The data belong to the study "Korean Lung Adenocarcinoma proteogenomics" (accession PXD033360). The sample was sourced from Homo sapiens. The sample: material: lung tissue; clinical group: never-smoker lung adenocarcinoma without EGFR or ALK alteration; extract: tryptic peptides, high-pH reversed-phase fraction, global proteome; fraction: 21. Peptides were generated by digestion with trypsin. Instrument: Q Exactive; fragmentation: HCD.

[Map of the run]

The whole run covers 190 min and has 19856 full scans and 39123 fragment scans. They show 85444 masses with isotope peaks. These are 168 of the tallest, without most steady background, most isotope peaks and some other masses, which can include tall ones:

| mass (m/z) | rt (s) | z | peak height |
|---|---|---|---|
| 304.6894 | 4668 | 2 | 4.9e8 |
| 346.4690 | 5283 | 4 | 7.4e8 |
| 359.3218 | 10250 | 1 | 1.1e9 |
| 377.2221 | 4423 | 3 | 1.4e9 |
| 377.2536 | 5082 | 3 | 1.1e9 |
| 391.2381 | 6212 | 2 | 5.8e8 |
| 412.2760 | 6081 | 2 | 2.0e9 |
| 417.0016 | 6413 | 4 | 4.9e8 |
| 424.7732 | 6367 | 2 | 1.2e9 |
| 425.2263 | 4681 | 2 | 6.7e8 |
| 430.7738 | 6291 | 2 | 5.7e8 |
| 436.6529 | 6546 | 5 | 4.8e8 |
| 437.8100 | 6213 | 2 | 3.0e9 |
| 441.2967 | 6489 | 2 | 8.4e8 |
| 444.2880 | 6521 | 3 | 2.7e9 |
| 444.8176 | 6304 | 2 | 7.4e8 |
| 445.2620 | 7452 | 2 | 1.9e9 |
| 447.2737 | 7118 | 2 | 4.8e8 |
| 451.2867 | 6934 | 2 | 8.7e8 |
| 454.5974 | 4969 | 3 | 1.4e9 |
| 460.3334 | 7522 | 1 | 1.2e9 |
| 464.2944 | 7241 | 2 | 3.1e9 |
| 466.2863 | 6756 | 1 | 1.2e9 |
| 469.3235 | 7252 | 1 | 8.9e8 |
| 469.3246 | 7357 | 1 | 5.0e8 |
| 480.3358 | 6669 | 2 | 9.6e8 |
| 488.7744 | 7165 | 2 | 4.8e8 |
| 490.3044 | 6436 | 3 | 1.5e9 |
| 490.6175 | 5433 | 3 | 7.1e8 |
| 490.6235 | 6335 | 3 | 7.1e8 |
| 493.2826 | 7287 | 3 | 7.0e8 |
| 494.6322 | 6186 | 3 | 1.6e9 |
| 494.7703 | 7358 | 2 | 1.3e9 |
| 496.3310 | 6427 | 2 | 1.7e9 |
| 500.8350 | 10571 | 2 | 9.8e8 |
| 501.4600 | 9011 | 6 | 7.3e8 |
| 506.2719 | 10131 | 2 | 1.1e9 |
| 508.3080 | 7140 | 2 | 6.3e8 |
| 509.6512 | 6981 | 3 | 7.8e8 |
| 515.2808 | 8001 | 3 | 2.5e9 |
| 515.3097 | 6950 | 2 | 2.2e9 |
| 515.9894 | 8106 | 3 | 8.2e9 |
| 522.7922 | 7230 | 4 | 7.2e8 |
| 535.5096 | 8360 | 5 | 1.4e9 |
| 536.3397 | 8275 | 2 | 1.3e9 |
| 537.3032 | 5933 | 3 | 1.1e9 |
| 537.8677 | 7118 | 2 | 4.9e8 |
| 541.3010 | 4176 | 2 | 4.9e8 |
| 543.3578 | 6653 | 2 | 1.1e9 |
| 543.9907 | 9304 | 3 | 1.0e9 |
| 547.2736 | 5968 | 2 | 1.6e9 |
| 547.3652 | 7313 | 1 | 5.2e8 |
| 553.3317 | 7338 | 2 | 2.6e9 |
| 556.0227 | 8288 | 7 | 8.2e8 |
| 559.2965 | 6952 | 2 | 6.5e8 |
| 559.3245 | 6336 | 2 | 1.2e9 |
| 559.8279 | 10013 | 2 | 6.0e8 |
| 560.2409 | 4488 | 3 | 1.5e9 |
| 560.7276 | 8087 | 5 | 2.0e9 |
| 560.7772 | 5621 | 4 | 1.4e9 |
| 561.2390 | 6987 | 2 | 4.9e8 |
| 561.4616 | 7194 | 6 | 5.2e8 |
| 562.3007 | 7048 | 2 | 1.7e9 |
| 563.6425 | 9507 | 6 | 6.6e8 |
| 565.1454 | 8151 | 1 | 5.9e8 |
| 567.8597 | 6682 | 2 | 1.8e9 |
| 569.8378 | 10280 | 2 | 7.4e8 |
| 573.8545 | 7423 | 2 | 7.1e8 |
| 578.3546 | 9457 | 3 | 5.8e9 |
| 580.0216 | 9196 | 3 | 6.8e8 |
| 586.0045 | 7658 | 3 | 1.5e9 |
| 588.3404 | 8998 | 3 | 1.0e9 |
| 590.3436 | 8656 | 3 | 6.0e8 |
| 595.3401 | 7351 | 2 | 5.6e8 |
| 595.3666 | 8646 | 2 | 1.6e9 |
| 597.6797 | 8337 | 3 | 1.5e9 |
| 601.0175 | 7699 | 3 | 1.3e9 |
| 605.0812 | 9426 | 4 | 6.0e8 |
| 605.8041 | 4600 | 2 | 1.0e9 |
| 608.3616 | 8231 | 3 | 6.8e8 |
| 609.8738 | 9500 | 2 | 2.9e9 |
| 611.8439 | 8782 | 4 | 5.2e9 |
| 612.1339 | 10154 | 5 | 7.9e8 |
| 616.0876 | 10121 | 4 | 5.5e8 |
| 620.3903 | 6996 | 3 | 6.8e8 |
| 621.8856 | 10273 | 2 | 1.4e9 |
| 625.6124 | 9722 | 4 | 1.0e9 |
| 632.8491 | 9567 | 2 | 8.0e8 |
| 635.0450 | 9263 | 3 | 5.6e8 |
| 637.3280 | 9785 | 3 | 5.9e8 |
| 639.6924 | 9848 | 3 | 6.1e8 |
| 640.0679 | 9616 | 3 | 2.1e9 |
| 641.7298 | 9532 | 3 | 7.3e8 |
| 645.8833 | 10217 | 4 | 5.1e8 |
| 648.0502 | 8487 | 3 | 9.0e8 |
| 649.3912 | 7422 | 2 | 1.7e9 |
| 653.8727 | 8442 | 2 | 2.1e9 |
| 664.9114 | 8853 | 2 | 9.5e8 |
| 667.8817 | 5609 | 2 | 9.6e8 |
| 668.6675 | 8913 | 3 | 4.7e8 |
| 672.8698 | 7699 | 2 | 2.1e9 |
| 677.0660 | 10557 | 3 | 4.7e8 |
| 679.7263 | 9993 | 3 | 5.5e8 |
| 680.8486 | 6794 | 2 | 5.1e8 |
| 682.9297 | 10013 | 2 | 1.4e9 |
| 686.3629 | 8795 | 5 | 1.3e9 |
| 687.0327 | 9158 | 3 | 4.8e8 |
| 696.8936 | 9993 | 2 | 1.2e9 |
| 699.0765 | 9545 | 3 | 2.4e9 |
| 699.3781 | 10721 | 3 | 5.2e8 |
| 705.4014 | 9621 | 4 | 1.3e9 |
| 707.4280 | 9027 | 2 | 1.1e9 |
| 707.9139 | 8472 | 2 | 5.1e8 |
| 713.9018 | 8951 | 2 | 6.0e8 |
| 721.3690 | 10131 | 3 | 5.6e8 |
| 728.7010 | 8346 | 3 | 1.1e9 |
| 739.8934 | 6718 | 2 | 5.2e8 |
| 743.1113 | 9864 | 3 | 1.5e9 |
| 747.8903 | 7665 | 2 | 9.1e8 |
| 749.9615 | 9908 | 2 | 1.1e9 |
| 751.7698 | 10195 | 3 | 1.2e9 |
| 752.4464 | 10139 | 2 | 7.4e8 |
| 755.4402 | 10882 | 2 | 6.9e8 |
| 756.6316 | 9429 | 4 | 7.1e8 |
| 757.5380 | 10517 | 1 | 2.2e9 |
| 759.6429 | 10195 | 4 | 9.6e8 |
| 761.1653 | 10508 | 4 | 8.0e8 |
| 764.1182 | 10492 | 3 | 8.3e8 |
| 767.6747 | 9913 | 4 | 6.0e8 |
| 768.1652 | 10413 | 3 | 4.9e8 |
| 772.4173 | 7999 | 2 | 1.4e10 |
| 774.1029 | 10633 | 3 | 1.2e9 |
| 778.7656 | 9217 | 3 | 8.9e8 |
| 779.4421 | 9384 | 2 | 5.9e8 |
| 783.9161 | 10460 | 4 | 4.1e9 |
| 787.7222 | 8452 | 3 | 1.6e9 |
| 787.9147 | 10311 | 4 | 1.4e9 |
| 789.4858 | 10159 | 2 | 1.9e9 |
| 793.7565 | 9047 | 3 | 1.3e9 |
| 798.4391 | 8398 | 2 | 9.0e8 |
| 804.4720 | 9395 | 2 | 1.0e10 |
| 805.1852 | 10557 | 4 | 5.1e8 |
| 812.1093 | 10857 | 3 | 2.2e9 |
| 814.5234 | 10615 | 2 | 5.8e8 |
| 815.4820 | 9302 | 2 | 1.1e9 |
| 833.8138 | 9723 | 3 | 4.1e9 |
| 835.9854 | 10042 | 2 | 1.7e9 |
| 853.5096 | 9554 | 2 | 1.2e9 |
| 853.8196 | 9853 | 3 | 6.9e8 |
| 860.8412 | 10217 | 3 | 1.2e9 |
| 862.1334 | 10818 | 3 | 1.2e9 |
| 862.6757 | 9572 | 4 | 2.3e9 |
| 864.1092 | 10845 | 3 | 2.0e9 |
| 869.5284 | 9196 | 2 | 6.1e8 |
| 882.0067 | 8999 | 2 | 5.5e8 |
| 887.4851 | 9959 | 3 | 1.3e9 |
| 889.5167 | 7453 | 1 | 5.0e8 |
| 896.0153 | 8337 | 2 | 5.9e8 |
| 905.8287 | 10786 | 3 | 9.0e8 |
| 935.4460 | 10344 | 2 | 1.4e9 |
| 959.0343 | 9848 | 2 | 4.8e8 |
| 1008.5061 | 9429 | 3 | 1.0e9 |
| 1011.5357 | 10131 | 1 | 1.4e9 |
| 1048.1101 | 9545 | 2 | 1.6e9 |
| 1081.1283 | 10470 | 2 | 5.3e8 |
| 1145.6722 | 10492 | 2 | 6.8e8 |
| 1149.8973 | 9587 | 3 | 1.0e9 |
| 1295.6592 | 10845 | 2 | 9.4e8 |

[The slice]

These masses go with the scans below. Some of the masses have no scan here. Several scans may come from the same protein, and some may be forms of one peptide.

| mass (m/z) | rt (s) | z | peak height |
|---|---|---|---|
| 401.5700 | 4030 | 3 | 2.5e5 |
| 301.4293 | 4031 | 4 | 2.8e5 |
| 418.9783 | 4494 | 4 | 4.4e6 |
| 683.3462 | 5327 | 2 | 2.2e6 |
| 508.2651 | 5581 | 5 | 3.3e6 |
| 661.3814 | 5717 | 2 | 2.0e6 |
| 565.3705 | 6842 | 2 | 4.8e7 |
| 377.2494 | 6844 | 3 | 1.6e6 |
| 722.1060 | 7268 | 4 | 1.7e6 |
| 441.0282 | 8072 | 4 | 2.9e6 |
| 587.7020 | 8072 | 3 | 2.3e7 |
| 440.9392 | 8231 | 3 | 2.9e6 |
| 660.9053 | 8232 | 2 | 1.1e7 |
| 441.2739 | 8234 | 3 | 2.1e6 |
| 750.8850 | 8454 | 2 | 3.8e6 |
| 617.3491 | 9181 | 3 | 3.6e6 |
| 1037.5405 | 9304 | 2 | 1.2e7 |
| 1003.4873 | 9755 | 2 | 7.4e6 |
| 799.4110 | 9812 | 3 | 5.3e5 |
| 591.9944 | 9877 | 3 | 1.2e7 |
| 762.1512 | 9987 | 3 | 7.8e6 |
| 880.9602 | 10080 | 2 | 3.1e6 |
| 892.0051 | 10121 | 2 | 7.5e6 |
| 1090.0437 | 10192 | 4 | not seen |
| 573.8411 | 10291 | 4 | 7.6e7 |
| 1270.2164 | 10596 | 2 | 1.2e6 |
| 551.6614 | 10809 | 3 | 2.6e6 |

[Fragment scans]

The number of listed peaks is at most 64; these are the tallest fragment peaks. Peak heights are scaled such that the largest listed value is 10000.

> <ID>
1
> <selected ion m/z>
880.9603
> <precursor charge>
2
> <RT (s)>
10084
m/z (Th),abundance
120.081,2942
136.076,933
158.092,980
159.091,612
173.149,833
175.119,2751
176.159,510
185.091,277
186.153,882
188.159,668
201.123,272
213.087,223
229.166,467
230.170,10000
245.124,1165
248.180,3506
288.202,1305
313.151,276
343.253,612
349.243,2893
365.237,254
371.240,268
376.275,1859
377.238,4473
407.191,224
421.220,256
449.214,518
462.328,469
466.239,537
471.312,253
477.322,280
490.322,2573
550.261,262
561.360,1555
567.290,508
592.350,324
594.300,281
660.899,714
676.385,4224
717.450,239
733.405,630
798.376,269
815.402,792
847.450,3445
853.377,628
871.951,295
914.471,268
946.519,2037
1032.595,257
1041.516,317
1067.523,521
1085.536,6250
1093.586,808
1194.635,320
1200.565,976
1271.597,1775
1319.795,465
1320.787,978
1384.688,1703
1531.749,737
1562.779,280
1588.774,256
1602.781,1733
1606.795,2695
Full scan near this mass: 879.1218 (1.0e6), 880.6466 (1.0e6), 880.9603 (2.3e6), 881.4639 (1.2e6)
ID: (tmt)-FLADGNVFTTGFSR
Confidence: 99%
Also possible: -
Annotation: imm(F) 120.081 | y1-NH3 158.092 | y1 175.119 | intact tag 230.170 | y2-NH3 245.124 | a1 349.243 | b1 377.238 | int FTTG 407.191 | y4-NH3 449.214 | a2 462.328 | y4 466.239 | b2 490.322 | y5-NH3 550.261 | b3 561.360 | y5 567.290 | b4 676.385 | b5 733.405 | y7-NH3 798.376 | y7 815.402 | b6 847.450 | parent-H2O 2+ 871.951 | y8 914.471 | b7 946.519 | y10-H2O 1067.523 | y10 1085.536 | b8 1093.586 | b9 1194.635 | y11 1200.565 | y12 1271.597 | y13 1384.688

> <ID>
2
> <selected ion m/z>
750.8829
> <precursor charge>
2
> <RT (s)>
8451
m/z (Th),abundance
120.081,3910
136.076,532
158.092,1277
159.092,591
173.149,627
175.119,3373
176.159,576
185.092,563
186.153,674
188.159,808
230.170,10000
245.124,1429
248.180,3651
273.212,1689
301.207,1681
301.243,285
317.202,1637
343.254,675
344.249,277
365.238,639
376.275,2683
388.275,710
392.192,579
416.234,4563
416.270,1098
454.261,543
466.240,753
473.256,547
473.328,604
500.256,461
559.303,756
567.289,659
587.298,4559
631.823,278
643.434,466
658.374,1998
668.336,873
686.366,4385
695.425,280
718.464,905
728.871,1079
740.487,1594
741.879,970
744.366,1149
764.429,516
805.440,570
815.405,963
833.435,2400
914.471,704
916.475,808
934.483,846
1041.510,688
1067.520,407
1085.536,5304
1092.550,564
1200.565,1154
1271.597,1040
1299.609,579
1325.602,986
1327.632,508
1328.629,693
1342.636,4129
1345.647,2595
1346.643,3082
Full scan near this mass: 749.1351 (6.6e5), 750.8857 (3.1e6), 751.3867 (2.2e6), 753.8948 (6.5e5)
Relative to scan 1, this peptide measures about 260.15 Da lighter. Recurring here: that scan's y1, y4, y5, y7, y8, y10 and y11. Moved by the same mass: that scan's b3 to 301.207 (b1 here), b4 to 416.234 (b2 here), b5 to 473.256 (b3 here), b6 to 587.298 (b4 here), b7 to 686.366 (b5 here).
ID: (tmt)-ADGNVFTTGFSR
Confidence: 99%
Also possible: -
Annotation: imm(F) 120.081 | y1-NH3 158.092 | y1 175.119 | intact tag 230.170 | y2-NH3 245.124 | a1 273.212 | b1 301.207 | y3-NH3 392.192 | b2 416.234 | y4 466.240 | b3 473.256 | a4 559.303 | y5 567.289 | b4 587.298 | a5 658.374 | y6 668.336 | b5 686.366 | parent-H2O 2+ 741.879 | a6 805.440 | y7 815.405 | b6 833.435 | y8 914.471 | b7-H2O 916.475 | b7 934.483 | y10-H2O 1067.520 | y10 1085.536 | b9 1092.550 | y11 1200.565

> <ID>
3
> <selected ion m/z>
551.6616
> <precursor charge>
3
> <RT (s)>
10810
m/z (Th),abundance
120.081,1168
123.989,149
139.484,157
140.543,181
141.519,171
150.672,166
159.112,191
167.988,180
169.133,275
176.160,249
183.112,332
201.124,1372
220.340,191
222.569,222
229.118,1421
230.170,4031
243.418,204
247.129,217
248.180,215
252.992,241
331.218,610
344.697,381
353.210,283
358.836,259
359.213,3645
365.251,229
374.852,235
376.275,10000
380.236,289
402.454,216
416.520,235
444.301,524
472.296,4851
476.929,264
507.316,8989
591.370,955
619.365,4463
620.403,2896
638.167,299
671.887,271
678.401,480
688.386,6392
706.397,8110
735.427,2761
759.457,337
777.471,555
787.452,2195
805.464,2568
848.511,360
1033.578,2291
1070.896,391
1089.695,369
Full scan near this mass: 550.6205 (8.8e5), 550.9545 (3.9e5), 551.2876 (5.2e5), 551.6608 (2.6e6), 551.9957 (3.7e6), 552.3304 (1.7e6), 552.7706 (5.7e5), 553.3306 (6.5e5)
ID: (tmt)-EIFSVLDLMK(tmt)
Confidence: 99%
Also possible: -
Annotation: imm(F) 120.081 | int LD-CO 201.124 | int LD 229.118 | intact tag 230.170 | a1 331.218 | b1 359.213 | y1 376.275 | a2 444.301 | b2 472.296 | y2 507.316 | a3 591.370 | b3 619.365 | y3 620.403 | a4 678.401 | b4-H2O 688.386 | b4 706.397 | y4 735.427 | a5 777.471 | b5-H2O 787.452 | b5 805.464 | y5 848.511 | b7 1033.578

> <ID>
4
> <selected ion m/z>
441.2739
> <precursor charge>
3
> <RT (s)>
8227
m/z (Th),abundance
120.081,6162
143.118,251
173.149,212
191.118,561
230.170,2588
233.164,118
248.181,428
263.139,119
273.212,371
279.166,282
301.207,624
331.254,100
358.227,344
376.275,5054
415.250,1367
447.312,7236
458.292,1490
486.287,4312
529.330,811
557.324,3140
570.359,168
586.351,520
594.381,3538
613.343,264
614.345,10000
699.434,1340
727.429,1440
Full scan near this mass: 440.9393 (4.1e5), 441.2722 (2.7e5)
ID: (tmt)-AGGAAGLFAK(tmt) at M+1
Confidence: 99%
Also possible: -
Annotation: imm(F) 120.081 | intact tag 230.170 | a1 273.212 | b1 301.207 | b2 358.227 | y1 376.275 | b3 415.250 | y2 447.312 | a4 458.292 | b4 486.287 | a5 529.330 | b5 557.324 | a6 586.351 | y3 594.381 | b6 614.345 | a7 699.434 | b7 727.429

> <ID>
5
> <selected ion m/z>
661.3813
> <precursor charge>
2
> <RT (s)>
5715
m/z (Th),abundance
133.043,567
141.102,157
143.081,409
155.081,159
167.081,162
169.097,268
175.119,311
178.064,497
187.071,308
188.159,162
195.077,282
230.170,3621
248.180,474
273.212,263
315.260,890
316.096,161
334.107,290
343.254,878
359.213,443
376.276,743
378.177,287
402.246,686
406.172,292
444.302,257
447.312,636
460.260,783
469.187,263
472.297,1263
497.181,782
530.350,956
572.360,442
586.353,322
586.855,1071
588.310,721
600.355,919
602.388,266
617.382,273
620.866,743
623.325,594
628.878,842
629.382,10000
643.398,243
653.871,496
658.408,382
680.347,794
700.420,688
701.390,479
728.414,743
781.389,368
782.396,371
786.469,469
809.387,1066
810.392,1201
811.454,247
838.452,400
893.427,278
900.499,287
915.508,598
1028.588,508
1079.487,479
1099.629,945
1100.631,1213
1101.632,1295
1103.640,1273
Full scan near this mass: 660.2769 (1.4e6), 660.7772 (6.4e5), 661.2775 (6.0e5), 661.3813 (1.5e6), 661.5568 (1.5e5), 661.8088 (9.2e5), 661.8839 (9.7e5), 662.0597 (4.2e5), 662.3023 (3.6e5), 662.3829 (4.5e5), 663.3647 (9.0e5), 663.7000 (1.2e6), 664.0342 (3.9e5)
ID: (tmt)-LEQQM(ox)AK(tmt)
Confidence: 80%
Also possible: -
Annotation: intact tag 230.170 | a1 315.260 | b1 343.254 | y1 376.276 | a2 444.302 | y2 447.312 | b2 472.297 | y3-CH4SO 530.350 | a3 572.360 | b3 600.355 | parent-CH4SO 2+ 629.382 | y4-CH4SO 658.408 | a4 700.420 | b4 728.414 | y5-CH4SO 786.469 | b5-CH4SO 811.454 | y6-CH4SO 915.508

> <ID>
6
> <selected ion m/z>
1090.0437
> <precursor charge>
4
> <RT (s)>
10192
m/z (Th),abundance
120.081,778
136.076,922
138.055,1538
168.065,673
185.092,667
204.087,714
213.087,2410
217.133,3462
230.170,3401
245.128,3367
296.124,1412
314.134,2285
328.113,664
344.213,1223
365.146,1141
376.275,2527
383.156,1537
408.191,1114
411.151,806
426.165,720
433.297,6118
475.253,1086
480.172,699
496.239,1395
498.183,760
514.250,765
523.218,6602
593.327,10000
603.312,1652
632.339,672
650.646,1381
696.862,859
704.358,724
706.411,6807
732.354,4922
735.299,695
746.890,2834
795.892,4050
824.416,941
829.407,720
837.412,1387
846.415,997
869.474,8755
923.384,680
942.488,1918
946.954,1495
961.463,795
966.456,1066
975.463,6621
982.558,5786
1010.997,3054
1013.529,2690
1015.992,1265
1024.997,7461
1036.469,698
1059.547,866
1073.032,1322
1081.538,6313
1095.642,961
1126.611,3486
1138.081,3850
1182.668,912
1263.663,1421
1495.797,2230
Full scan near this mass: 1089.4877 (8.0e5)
ID: (tmt)-NMQEPIALHEM(ox)DTSN(deam)GVLLPFYDPDTSIIYLC(cam)GK(tmt)
Confidence: 70%
Also possible: (tmt)-NMQEPIALHEM(ox)DTSNGVLLPFYDPDTSIIYLC(cam)GK(tmt) at M+1 15%
Annotation (best match): imm(F) 120.081 | imm(Y) 136.076 | int DP-CO 185.092 | int DP 213.087 | int PF-CO 217.133 | intact tag 230.170 | int PF 245.128 | int PDT-H2O 296.124 | int PDT 314.134 | int DPD 328.113 | b1 344.213 | y1 376.275 | int PFY 408.191 | int FYD 426.165 | y2 433.297 | b2 475.253 | int PDTSI 514.250 | int PFYD 523.218 | y3 593.327 | b3 603.312 | b9 2+ 632.339 | b10 2+ 696.862 | a4 704.358 | y4 706.411 | b4 732.354 | int PFYDPD 735.299 | b5 829.407 | y5 869.474 | b6 942.488 | y6 982.558 | b7 1013.529 | y7 1095.642 | b8 1126.611 | y8 1182.668 | b9 1263.663 | y11 1495.797

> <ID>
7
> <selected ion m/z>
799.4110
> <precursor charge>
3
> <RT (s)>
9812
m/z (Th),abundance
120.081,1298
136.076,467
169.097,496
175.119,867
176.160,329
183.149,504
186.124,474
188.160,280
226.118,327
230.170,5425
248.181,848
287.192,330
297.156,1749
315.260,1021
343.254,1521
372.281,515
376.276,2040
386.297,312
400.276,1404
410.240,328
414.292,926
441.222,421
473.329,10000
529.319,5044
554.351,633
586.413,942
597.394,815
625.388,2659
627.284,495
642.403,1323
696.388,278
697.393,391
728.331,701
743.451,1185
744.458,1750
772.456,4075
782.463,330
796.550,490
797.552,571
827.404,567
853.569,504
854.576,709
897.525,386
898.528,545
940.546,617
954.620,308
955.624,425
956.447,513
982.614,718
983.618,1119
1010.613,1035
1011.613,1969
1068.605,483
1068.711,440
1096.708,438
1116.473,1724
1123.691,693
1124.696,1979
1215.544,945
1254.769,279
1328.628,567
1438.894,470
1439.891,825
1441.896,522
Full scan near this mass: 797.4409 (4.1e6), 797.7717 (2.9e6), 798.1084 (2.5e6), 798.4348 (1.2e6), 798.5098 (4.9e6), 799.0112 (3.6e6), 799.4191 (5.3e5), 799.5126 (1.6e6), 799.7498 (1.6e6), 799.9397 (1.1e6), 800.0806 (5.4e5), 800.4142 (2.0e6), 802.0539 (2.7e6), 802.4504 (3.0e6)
ID: (tmt)-GLPGAFPAQLVC(cam)EVTGEHER
Confidence: 99%
Also possible: -
Annotation: imm(F) 120.081 | y1 175.119 | int PGA 226.118 | intact tag 230.170 | b1 287.192 | int PAQ 297.156 | a2 372.281 | b2 400.276 | int PAQL 410.240 | y3 441.222 | b4 554.351 | a5 597.394 | b5 625.388 | y5 627.284 | y6 728.331 | a6 744.458 | b6 772.456 | y7 827.404 | b8 940.546 | y8 956.447 | b9 1068.605 | y9 1116.473 | y10 1215.544 | y11 1328.628

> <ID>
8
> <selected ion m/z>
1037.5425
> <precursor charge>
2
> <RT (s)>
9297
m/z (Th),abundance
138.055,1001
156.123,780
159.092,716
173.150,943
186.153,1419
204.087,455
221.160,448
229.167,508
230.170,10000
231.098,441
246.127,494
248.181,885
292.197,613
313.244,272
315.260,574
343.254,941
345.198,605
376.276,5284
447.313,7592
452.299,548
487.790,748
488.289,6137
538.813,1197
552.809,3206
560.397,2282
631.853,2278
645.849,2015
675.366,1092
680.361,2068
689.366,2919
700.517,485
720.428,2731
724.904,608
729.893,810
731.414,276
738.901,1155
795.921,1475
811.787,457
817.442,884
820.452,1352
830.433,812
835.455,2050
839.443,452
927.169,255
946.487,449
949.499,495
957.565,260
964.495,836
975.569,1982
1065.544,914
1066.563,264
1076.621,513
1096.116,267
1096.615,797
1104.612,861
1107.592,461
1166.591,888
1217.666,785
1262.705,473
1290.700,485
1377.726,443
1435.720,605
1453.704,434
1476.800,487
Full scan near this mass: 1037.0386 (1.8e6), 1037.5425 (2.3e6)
ID: unknown

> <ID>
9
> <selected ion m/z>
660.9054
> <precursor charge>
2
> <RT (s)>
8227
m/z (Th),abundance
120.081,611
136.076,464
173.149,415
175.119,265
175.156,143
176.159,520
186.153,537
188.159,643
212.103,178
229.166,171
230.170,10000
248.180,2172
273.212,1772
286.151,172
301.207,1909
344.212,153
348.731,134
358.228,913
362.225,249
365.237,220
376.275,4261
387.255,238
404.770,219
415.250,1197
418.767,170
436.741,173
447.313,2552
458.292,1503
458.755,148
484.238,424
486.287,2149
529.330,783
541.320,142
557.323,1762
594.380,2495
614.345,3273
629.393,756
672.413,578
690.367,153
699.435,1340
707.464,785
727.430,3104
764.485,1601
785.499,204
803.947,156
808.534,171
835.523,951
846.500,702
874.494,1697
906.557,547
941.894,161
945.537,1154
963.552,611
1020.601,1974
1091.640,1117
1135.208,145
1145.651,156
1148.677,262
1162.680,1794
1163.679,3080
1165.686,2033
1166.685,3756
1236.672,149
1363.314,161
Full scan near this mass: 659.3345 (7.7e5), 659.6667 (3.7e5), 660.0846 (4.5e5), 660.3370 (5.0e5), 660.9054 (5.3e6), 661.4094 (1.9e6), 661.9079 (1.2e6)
ID: (tmt)-AGGAAGLFAK(tmt)
Confidence: 99%
Also possible: -
Annotation: imm(F) 120.081 | intact tag 230.170 | a1 273.212 | b1 301.207 | b2 358.228 | y1 376.275 | a3 387.255 | b3 415.250 | y2 447.313 | a4 458.292 | b4 486.287 | a5 529.330 | b5 557.323 | y3 594.380 | b6 614.345 | a7 699.435 | y4 707.464 | b7 727.430 | y5 764.485 | y6 835.523 | a8 846.500 | b8 874.494 | y7 906.557 | b9 945.537 | y9 1020.601

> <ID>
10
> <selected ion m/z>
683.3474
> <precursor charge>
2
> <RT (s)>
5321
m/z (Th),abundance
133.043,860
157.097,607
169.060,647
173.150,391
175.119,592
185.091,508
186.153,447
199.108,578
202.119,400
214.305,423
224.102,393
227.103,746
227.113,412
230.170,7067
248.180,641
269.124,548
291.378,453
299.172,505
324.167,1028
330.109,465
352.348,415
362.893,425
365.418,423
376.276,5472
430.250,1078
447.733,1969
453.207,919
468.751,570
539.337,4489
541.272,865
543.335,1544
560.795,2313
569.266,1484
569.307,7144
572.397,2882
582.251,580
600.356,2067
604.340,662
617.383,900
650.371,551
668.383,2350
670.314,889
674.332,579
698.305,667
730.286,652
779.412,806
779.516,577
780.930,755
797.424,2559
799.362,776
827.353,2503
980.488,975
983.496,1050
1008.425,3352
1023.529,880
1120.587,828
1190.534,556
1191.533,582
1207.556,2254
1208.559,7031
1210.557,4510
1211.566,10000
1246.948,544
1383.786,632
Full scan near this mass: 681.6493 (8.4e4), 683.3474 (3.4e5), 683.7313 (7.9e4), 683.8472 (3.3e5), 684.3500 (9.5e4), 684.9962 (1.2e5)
ID: (ac)-GEPSREEYK(tmt)
Confidence: 99%
Also possible: -
Annotation: intact tag 230.170 | y1 376.276 | y5-NH3 2+ 468.751 | y2 539.337 | a5 541.272 | y7-NH3 2+ 560.795 | b5 569.266 | y7 2+ 569.307 | y3-H2O 650.371 | y3 668.383 | a6 670.314 | b6 698.305 | y4-H2O 779.412 | y4 797.424 | a7 799.362 | b7 827.353 | y6-NH3 1023.529 | y7-NH3 1120.587

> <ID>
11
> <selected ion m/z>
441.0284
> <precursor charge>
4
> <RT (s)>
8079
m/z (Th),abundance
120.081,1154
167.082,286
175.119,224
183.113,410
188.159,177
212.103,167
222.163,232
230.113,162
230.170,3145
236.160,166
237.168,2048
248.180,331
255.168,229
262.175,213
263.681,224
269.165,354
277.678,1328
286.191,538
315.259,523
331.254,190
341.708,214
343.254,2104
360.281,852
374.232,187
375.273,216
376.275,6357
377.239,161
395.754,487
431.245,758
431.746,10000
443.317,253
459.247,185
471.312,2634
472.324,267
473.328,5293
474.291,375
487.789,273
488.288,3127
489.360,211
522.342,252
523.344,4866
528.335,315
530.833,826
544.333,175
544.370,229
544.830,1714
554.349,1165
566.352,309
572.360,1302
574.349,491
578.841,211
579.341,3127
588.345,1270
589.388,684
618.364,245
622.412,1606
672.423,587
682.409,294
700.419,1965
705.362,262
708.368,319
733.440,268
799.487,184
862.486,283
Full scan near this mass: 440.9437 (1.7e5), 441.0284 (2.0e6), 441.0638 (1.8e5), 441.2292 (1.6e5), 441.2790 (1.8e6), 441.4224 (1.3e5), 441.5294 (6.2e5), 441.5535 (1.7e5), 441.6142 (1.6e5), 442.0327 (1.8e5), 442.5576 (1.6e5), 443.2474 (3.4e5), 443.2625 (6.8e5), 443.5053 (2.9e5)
ID: (tmt)-K(tmt)C(cam)DLISIPK(tmt)
Confidence: 99%
Also possible: -
Annotation: intact tag 230.170 | y2 2+ 237.168 | b2 2+ 374.232 | y1 376.275 | b3 2+ 431.746 | y2 473.328 | b4 2+ 488.288 | b5 2+ 544.830 | b6-H2O 2+ 579.341 | b6 2+ 588.345 | b3 862.486
Probably co-isolated: (tmt)-LQTQVFK(tmt)/3 at m/z 441.28, with b2 471.312 | y2 523.344 | b3 572.360 | y3 622.412 | b4 700.419 | b5 799.487

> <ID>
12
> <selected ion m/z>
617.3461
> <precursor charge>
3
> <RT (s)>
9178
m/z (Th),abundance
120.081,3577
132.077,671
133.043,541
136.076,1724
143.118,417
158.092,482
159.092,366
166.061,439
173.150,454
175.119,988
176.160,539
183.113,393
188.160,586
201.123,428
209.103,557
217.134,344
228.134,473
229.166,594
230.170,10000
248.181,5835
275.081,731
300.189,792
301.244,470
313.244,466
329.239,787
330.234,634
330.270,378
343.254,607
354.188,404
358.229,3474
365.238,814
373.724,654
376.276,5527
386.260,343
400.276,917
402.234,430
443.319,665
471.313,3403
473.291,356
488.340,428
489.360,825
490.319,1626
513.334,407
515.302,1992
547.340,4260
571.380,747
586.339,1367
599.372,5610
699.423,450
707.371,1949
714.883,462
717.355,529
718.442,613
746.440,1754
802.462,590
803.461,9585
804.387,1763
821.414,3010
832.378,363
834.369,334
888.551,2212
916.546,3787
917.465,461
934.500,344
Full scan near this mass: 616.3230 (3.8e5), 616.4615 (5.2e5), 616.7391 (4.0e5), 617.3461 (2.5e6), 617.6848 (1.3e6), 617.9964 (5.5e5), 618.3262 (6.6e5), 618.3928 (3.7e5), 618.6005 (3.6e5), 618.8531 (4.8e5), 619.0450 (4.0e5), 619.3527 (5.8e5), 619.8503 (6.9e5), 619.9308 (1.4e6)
ID: (tmt)-QIQFGLINC(cam)GNK(tmt)
Confidence: 90%
Also possible: -
Annotation: imm(F) 120.081 | imm(C(cam)) 133.043 | int IN 228.134 | intact tag 230.170 | int NC(cam) 275.081 | a1 330.234 | y4 2+ 354.188 | b1 358.229 | y1 376.276 | a2 443.319 | b2 471.313 | y2-NH3 473.291 | y2 490.319 | y3 547.340 | a3 571.380 | b3 599.372 | y4 707.371 | a4 718.442 | b4 746.440 | b5 803.461 | y5-NH3 804.387 | y5 821.414 | a6 888.551 | b6 916.546 | y6-NH3 917.465 | y6 934.500

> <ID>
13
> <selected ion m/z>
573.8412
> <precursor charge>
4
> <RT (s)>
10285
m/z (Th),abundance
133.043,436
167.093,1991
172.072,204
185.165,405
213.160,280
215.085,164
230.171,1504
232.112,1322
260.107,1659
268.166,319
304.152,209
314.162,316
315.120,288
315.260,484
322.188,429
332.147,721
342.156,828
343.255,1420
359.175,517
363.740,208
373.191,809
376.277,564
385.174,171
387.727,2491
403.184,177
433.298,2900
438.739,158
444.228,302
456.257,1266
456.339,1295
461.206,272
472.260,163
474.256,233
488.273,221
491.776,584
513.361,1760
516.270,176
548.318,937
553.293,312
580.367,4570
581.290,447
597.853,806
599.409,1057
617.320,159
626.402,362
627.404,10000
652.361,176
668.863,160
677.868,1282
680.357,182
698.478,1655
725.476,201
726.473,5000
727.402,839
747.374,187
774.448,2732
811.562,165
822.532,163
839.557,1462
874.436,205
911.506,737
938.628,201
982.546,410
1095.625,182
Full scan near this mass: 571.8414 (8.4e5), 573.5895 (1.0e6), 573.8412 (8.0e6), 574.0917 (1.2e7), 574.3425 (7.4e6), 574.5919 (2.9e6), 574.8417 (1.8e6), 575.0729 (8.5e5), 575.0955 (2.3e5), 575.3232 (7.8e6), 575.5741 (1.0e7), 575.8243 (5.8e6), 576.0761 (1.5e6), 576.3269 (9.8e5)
ID: unknown

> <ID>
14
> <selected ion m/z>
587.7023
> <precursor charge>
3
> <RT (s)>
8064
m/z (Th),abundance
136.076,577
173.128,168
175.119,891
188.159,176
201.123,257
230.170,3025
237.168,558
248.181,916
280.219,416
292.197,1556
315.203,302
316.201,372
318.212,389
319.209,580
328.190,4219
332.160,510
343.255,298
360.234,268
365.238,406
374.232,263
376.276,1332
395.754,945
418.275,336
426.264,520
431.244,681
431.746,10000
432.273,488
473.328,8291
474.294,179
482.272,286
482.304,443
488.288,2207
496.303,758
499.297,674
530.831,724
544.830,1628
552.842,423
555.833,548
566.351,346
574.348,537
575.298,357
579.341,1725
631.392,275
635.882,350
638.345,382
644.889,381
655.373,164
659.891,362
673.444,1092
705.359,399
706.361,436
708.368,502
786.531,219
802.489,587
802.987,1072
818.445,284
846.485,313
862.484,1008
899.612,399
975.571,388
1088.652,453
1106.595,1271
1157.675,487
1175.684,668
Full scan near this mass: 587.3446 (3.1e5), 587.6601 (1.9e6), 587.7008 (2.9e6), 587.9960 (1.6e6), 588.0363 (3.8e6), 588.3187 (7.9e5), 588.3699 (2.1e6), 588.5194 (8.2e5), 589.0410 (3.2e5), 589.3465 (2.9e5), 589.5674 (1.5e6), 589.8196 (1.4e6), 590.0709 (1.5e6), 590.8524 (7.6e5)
The same neutral mass as scan 11, in a different charge state and at about the same time. Recurring here: that scan's b2 2+, b3, b3 2+, b4 2+, b5 2+, y1, y2 and y2 2+.
ID: (tmt)-K(tmt)C(cam)DLISIPK(tmt)
Confidence: 99%
Also possible: -
Annotation: int IS-CO 173.128 | int IS 201.123 | intact tag 230.170 | y2 2+ 237.168 | b2 2+ 374.232 | y1 376.276 | b3 2+ 431.746 | y2 473.328 | b4 2+ 488.288 | b5 2+ 544.830 | b6-H2O 2+ 579.341 | b7-H2O 2+ 635.882 | b7 2+ 644.889 | y4 673.444 | y5 786.531 | b3 862.484 | y6 899.612 | b4 975.571 | b5 1088.652 | b6-H2O 1157.675 | b6 1175.684
Probably co-isolated: (tmt)-GRPDPYAYIPLNR/3 at m/z 587.66, with y1 175.119 | y4 499.297 | b4 655.373 | y7 846.485 | y9 1106.595

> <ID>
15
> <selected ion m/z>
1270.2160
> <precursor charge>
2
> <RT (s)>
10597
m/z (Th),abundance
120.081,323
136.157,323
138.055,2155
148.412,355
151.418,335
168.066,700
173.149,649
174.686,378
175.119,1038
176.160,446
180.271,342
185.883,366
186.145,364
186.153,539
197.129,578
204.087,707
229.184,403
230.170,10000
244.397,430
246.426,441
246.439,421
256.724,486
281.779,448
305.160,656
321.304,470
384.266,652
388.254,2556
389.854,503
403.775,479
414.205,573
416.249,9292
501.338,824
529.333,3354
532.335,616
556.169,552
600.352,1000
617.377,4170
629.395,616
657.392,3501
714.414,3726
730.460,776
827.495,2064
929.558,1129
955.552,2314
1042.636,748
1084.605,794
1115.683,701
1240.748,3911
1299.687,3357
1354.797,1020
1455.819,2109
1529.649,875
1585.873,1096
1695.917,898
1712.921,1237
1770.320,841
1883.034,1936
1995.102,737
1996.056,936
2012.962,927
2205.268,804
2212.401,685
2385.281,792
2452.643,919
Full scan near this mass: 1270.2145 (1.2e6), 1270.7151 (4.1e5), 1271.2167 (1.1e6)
ID: (tmt)-WIQGLQETNPTLAQIPVVFR
Confidence: 99%
Also possible: -
Annotation: imm(F) 120.081 | y1 175.119 | int PV 197.129 | intact tag 230.170 | y2-NH3 305.160 | a1 388.254 | b1 416.249 | a2 501.338 | b2 529.333 | y5-NH3 600.352 | y5 617.377 | a3 629.395 | b3 657.392 | b4 714.414 | y6 730.460 | b5 827.495 | y8 929.558 | b6 955.552 | y9 1042.636 | b7 1084.605 | y11 1240.748 | b9 1299.687 | y12 1354.797 | y13 1455.819 | y15-NH3 1695.917 | y15 1712.921 | y17 1883.034

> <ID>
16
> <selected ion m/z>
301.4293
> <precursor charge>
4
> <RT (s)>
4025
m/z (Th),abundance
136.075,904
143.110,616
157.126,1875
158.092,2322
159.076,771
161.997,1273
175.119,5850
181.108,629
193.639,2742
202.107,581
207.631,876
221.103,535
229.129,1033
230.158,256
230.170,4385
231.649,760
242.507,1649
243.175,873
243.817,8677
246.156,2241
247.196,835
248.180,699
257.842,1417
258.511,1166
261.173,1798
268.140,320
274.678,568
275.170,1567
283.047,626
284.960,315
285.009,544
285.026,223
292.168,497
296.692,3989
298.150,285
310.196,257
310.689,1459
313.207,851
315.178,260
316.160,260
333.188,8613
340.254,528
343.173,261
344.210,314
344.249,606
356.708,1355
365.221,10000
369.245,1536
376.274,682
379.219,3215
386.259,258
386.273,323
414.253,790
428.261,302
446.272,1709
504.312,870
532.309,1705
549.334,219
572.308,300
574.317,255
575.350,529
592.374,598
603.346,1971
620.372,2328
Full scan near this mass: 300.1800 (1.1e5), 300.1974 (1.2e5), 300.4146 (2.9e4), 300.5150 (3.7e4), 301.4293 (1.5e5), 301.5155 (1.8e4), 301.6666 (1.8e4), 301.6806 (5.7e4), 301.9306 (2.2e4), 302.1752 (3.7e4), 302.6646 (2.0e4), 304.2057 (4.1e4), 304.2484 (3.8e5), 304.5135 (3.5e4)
ID: (tmt)-RYAHLSAR
Confidence: 99%
Also possible: -
Annotation: imm(Y) 136.075 | y1-NH3 158.092 | int SA 159.076 | y1 175.119 | b1 2+ 193.639 | y2-NH3 229.129 | intact tag 230.170 | y2 246.156 | b2 2+ 275.170 | y5 2+ 292.168 | b3 2+ 310.689 | y3-H2O 315.178 | y3-NH3 316.160 | y3 333.188 | b4 2+ 379.219 | b1 386.273 | y4-H2O 428.261 | y4 446.272 | b2-NH3 532.309 | b2 549.334 | a3 592.374 | b3-NH3 603.346 | b3 620.372

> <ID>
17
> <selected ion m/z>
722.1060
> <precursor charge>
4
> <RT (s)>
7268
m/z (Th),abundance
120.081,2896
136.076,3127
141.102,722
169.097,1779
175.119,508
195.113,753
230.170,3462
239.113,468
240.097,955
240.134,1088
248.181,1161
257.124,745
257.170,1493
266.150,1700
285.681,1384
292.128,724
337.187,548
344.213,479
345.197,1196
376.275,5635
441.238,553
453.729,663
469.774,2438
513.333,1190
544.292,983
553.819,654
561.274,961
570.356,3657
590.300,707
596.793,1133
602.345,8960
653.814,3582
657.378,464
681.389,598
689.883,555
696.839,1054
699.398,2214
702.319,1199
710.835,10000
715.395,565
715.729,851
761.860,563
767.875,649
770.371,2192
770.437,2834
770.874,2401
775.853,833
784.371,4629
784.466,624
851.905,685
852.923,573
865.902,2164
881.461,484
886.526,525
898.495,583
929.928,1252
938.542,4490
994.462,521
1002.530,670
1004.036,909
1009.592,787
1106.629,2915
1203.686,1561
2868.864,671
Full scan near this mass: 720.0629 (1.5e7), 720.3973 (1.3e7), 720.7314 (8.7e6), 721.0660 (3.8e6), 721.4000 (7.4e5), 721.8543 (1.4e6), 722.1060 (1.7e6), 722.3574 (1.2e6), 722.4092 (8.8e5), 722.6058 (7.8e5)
ID: (tmt)-DERFEQSAS(fo)NFYQQQAEGHK(tmt)
Confidence: 55%
Also possible: -
Annotation: imm(F) 120.081 | imm(Y) 136.076 | intact tag 230.170 | y2 2+ 257.170 | y3 2+ 285.681 | b1 345.197 | y1 376.275 | y6-NH3 2+ 441.238 | b5 2+ 453.729 | y2 513.333 | b7 2+ 561.274 | y3 570.356 | b8 2+ 596.793 | a3 602.345 | y4-H2O 681.389 | y4 699.398 | b10-H2O 2+ 702.319 | y5 770.437 | b11-H2O 2+ 775.853 | y6-NH3 881.461 | y6 898.495

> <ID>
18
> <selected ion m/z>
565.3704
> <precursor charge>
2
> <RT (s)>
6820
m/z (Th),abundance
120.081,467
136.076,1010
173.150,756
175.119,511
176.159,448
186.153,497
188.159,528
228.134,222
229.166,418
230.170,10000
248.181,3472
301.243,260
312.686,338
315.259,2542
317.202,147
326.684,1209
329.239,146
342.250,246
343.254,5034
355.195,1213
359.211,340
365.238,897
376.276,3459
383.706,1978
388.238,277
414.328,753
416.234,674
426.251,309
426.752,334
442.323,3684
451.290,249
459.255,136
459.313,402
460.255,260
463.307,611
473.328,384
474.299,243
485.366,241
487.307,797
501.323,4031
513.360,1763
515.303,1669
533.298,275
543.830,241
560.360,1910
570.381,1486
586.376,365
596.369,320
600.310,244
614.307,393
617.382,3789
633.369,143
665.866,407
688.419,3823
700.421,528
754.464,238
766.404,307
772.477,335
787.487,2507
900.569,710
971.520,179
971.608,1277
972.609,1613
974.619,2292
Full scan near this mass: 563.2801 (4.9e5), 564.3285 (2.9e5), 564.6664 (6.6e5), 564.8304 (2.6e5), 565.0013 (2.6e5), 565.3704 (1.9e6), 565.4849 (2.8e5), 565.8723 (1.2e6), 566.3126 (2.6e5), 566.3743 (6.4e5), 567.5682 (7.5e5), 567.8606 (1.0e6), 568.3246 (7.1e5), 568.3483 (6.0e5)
ID: (tmt)-LVAGPSK(tmt)
Confidence: 99%
Also possible: -
Annotation: int VAG 228.134 | intact tag 230.170 | a1 315.259 | b1 343.254 | y1 376.276 | a2 414.328 | b2 442.323 | y2 463.307 | a3 485.366 | b3 513.360 | y3 560.360 | b4 570.381 | y4 617.382 | y5 688.419 | b6 754.464 | y6 787.487

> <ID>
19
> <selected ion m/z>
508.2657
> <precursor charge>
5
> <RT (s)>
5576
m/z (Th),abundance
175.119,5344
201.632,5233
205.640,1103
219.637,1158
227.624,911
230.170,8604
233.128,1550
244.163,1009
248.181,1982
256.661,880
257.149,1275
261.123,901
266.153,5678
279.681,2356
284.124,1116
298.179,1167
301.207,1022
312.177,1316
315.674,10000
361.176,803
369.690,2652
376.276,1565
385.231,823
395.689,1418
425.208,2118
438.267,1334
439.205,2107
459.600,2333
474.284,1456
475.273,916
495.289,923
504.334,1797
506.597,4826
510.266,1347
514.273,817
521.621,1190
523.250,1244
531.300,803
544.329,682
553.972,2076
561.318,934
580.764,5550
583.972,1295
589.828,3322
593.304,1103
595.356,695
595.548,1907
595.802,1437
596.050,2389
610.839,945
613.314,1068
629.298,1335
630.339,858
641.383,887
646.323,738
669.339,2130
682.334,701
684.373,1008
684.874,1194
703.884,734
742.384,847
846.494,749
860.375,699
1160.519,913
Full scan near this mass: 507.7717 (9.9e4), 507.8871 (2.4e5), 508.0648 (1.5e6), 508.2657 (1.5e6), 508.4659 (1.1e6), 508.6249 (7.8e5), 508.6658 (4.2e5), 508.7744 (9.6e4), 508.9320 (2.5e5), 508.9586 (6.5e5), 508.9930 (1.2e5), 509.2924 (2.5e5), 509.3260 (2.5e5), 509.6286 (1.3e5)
ID: (tmt)-REDC(cam)SPADK(tmt)PYIDEARR at M+1
Confidence: 99%
Also possible: -
Annotation: y1 175.119 | y3 2+ 201.632 | intact tag 230.170 | int PY-CO 233.128 | y4-H2O 2+ 257.149 | int PY 261.123 | y4 2+ 266.153 | int PAD 284.124 | b3 2+ 315.674 | y3-NH3 385.231 | b4 2+ 395.689 | b5 2+ 439.205 | y9 3+ 459.600 | b9 3+ 506.597 | y8 2+ 510.266 | y4-NH3 514.273 | y11 3+ 521.621 | b7 2+ 523.250 | y4 531.300 | int ADK(tmt) 544.329 | y12 3+ 553.972 | b8 2+ 580.764 | b11 3+ 593.304 | b3-NH3 613.314 | y5-NH3 629.298 | b3 630.339 | int PADK(tmt) 641.383 | y5 646.323 | b13 3+ 669.339 | y6-NH3 742.384 | b5-NH3 860.375 | b8 1160.519

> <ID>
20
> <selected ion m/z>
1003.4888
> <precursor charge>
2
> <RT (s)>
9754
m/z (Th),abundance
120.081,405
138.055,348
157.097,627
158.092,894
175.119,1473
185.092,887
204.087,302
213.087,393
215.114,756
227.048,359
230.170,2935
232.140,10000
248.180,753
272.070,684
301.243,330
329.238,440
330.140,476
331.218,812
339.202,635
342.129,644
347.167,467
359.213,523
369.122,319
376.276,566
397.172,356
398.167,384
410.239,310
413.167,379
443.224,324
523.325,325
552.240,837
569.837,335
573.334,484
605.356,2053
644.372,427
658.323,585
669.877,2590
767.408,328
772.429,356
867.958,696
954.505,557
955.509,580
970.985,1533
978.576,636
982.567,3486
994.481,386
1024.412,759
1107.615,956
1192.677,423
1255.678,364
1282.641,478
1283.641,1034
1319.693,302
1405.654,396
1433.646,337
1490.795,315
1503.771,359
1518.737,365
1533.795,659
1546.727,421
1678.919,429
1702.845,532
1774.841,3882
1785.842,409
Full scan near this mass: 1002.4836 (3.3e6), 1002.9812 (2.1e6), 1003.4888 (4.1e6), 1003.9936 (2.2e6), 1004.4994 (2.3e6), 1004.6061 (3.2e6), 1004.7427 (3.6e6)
ID: no peptide assigned

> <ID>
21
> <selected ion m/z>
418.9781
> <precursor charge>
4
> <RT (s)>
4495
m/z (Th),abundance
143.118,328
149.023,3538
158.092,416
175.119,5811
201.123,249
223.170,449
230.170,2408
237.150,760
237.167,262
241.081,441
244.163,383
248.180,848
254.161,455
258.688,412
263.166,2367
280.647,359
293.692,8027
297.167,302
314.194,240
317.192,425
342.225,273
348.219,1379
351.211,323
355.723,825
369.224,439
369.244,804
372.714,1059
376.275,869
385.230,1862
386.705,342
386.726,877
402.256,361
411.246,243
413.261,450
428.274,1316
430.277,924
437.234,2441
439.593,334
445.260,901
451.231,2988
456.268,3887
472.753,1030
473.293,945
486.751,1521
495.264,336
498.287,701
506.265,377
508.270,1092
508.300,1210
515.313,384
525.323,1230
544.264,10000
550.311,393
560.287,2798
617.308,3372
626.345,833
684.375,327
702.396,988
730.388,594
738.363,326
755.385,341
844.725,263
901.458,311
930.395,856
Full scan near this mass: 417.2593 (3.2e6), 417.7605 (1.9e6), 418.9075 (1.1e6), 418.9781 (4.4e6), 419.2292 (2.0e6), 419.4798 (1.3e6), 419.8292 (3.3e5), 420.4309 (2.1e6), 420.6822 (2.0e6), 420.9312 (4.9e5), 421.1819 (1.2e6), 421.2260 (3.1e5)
ID: (tmt)-REQEEADIAARR
Confidence: 99%
Also possible: -
Annotation: y1-NH3 158.092 | y1 175.119 | intact tag 230.170 | y4 2+ 237.150 | y5 2+ 293.692 | y2-NH3 314.194 | y3-NH3 385.230 | y7 2+ 386.726 | y3 402.256 | b5 2+ 451.231 | y4-NH3 456.268 | y4 473.293 | b6 2+ 486.751 | b2-NH3 498.287 | b2 515.313 | b7 2+ 544.264 | b3-NH3 626.345 | y6-NH3 684.375 | b4-NH3 755.385 | b5 901.458
Probably co-isolated: (tmt)-SQDGLPPRR/3 at m/z 418.91, with y3 428.274 | b2 445.260 | y4 525.323 | b3 560.287 | b4 617.308 | b5 730.388

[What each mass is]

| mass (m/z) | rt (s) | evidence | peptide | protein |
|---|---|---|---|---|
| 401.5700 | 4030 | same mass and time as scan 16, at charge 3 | (tmt)-RYAHLSAR | FSCN1 |
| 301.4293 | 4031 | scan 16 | (tmt)-RYAHLSAR | FSCN1 |
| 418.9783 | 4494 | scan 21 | (tmt)-REQEEADIAARR | SORBS1 |
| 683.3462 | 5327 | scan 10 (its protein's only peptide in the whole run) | (ac)-GEPSREEYK(tmt) | MIF4GD (rests on one peptide) |
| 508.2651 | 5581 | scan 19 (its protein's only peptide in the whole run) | (tmt)-REDC(cam)SPADK(tmt)PYIDEARR at M+1 | CMBL (rests on one peptide) |
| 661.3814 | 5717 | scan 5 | (tmt)-LEQQM(ox)AK(tmt) (uncertain) | CORO1C, if the peptide is right |
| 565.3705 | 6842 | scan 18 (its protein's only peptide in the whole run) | (tmt)-LVAGPSK(tmt) | SSC5D (rests on one peptide) |
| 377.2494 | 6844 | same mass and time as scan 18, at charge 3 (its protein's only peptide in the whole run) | (tmt)-LVAGPSK(tmt) | SSC5D (rests on one peptide) |
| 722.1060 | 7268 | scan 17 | (tmt)-DERFEQSAS(fo)NFYQQQAEGHK(tmt) (uncertain) | BIN2, if the peptide is right |
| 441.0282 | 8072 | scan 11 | (tmt)-K(tmt)C(cam)DLISIPK(tmt) | CORO1C |
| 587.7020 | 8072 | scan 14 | (tmt)-K(tmt)C(cam)DLISIPK(tmt) | CORO1C |
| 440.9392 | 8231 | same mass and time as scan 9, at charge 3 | (tmt)-AGGAAGLFAK(tmt) | BIN2 |
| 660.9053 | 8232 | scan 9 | (tmt)-AGGAAGLFAK(tmt) | BIN2 |
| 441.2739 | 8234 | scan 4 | (tmt)-AGGAAGLFAK(tmt) at M+1 | BIN2 |
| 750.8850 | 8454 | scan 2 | (tmt)-ADGNVFTTGFSR | CORO1C |
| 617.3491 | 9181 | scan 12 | (tmt)-QIQFGLINC(cam)GNK(tmt) | FSCN1 |
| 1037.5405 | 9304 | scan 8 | unknown | - |
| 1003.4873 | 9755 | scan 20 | unknown | - |
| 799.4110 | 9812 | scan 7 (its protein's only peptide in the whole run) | (tmt)-GLPGAFPAQLVC(cam)EVTGEHER | ARHGEF15 (rests on one peptide) |
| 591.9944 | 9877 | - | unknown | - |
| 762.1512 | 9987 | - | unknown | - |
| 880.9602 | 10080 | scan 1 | (tmt)-FLADGNVFTTGFSR | CORO1C |
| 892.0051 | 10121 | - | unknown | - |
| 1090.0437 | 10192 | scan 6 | (tmt)-NMQEPIALHEM(ox)DTSN(deam)GVLLPFYDPDTSIIYLC(cam)GK(tmt) (uncertain) | CORO1C |
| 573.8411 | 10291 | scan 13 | unknown | - |
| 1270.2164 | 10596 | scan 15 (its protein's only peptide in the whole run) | (tmt)-WIQGLQETNPTLAQIPVVFR | ECSIT (rests on one peptide) |
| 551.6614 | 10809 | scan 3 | (tmt)-EIFSVLDLMK(tmt) | TCP11L1 |

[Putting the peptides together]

- Scans 1, 2, 6, 11 and 14: 4 peptides of Coronin-1C (CORO1C, Q9ULV4). These scans cover residues 226-239, 252-285 and 419-427 of its 474 residues. Scan 5 may belong here too.
- Scans 12 and 16: 2 peptides of Fascin (FSCN1, Q16658). These scans cover residues 11-22 and 151-158 of its 493 residues.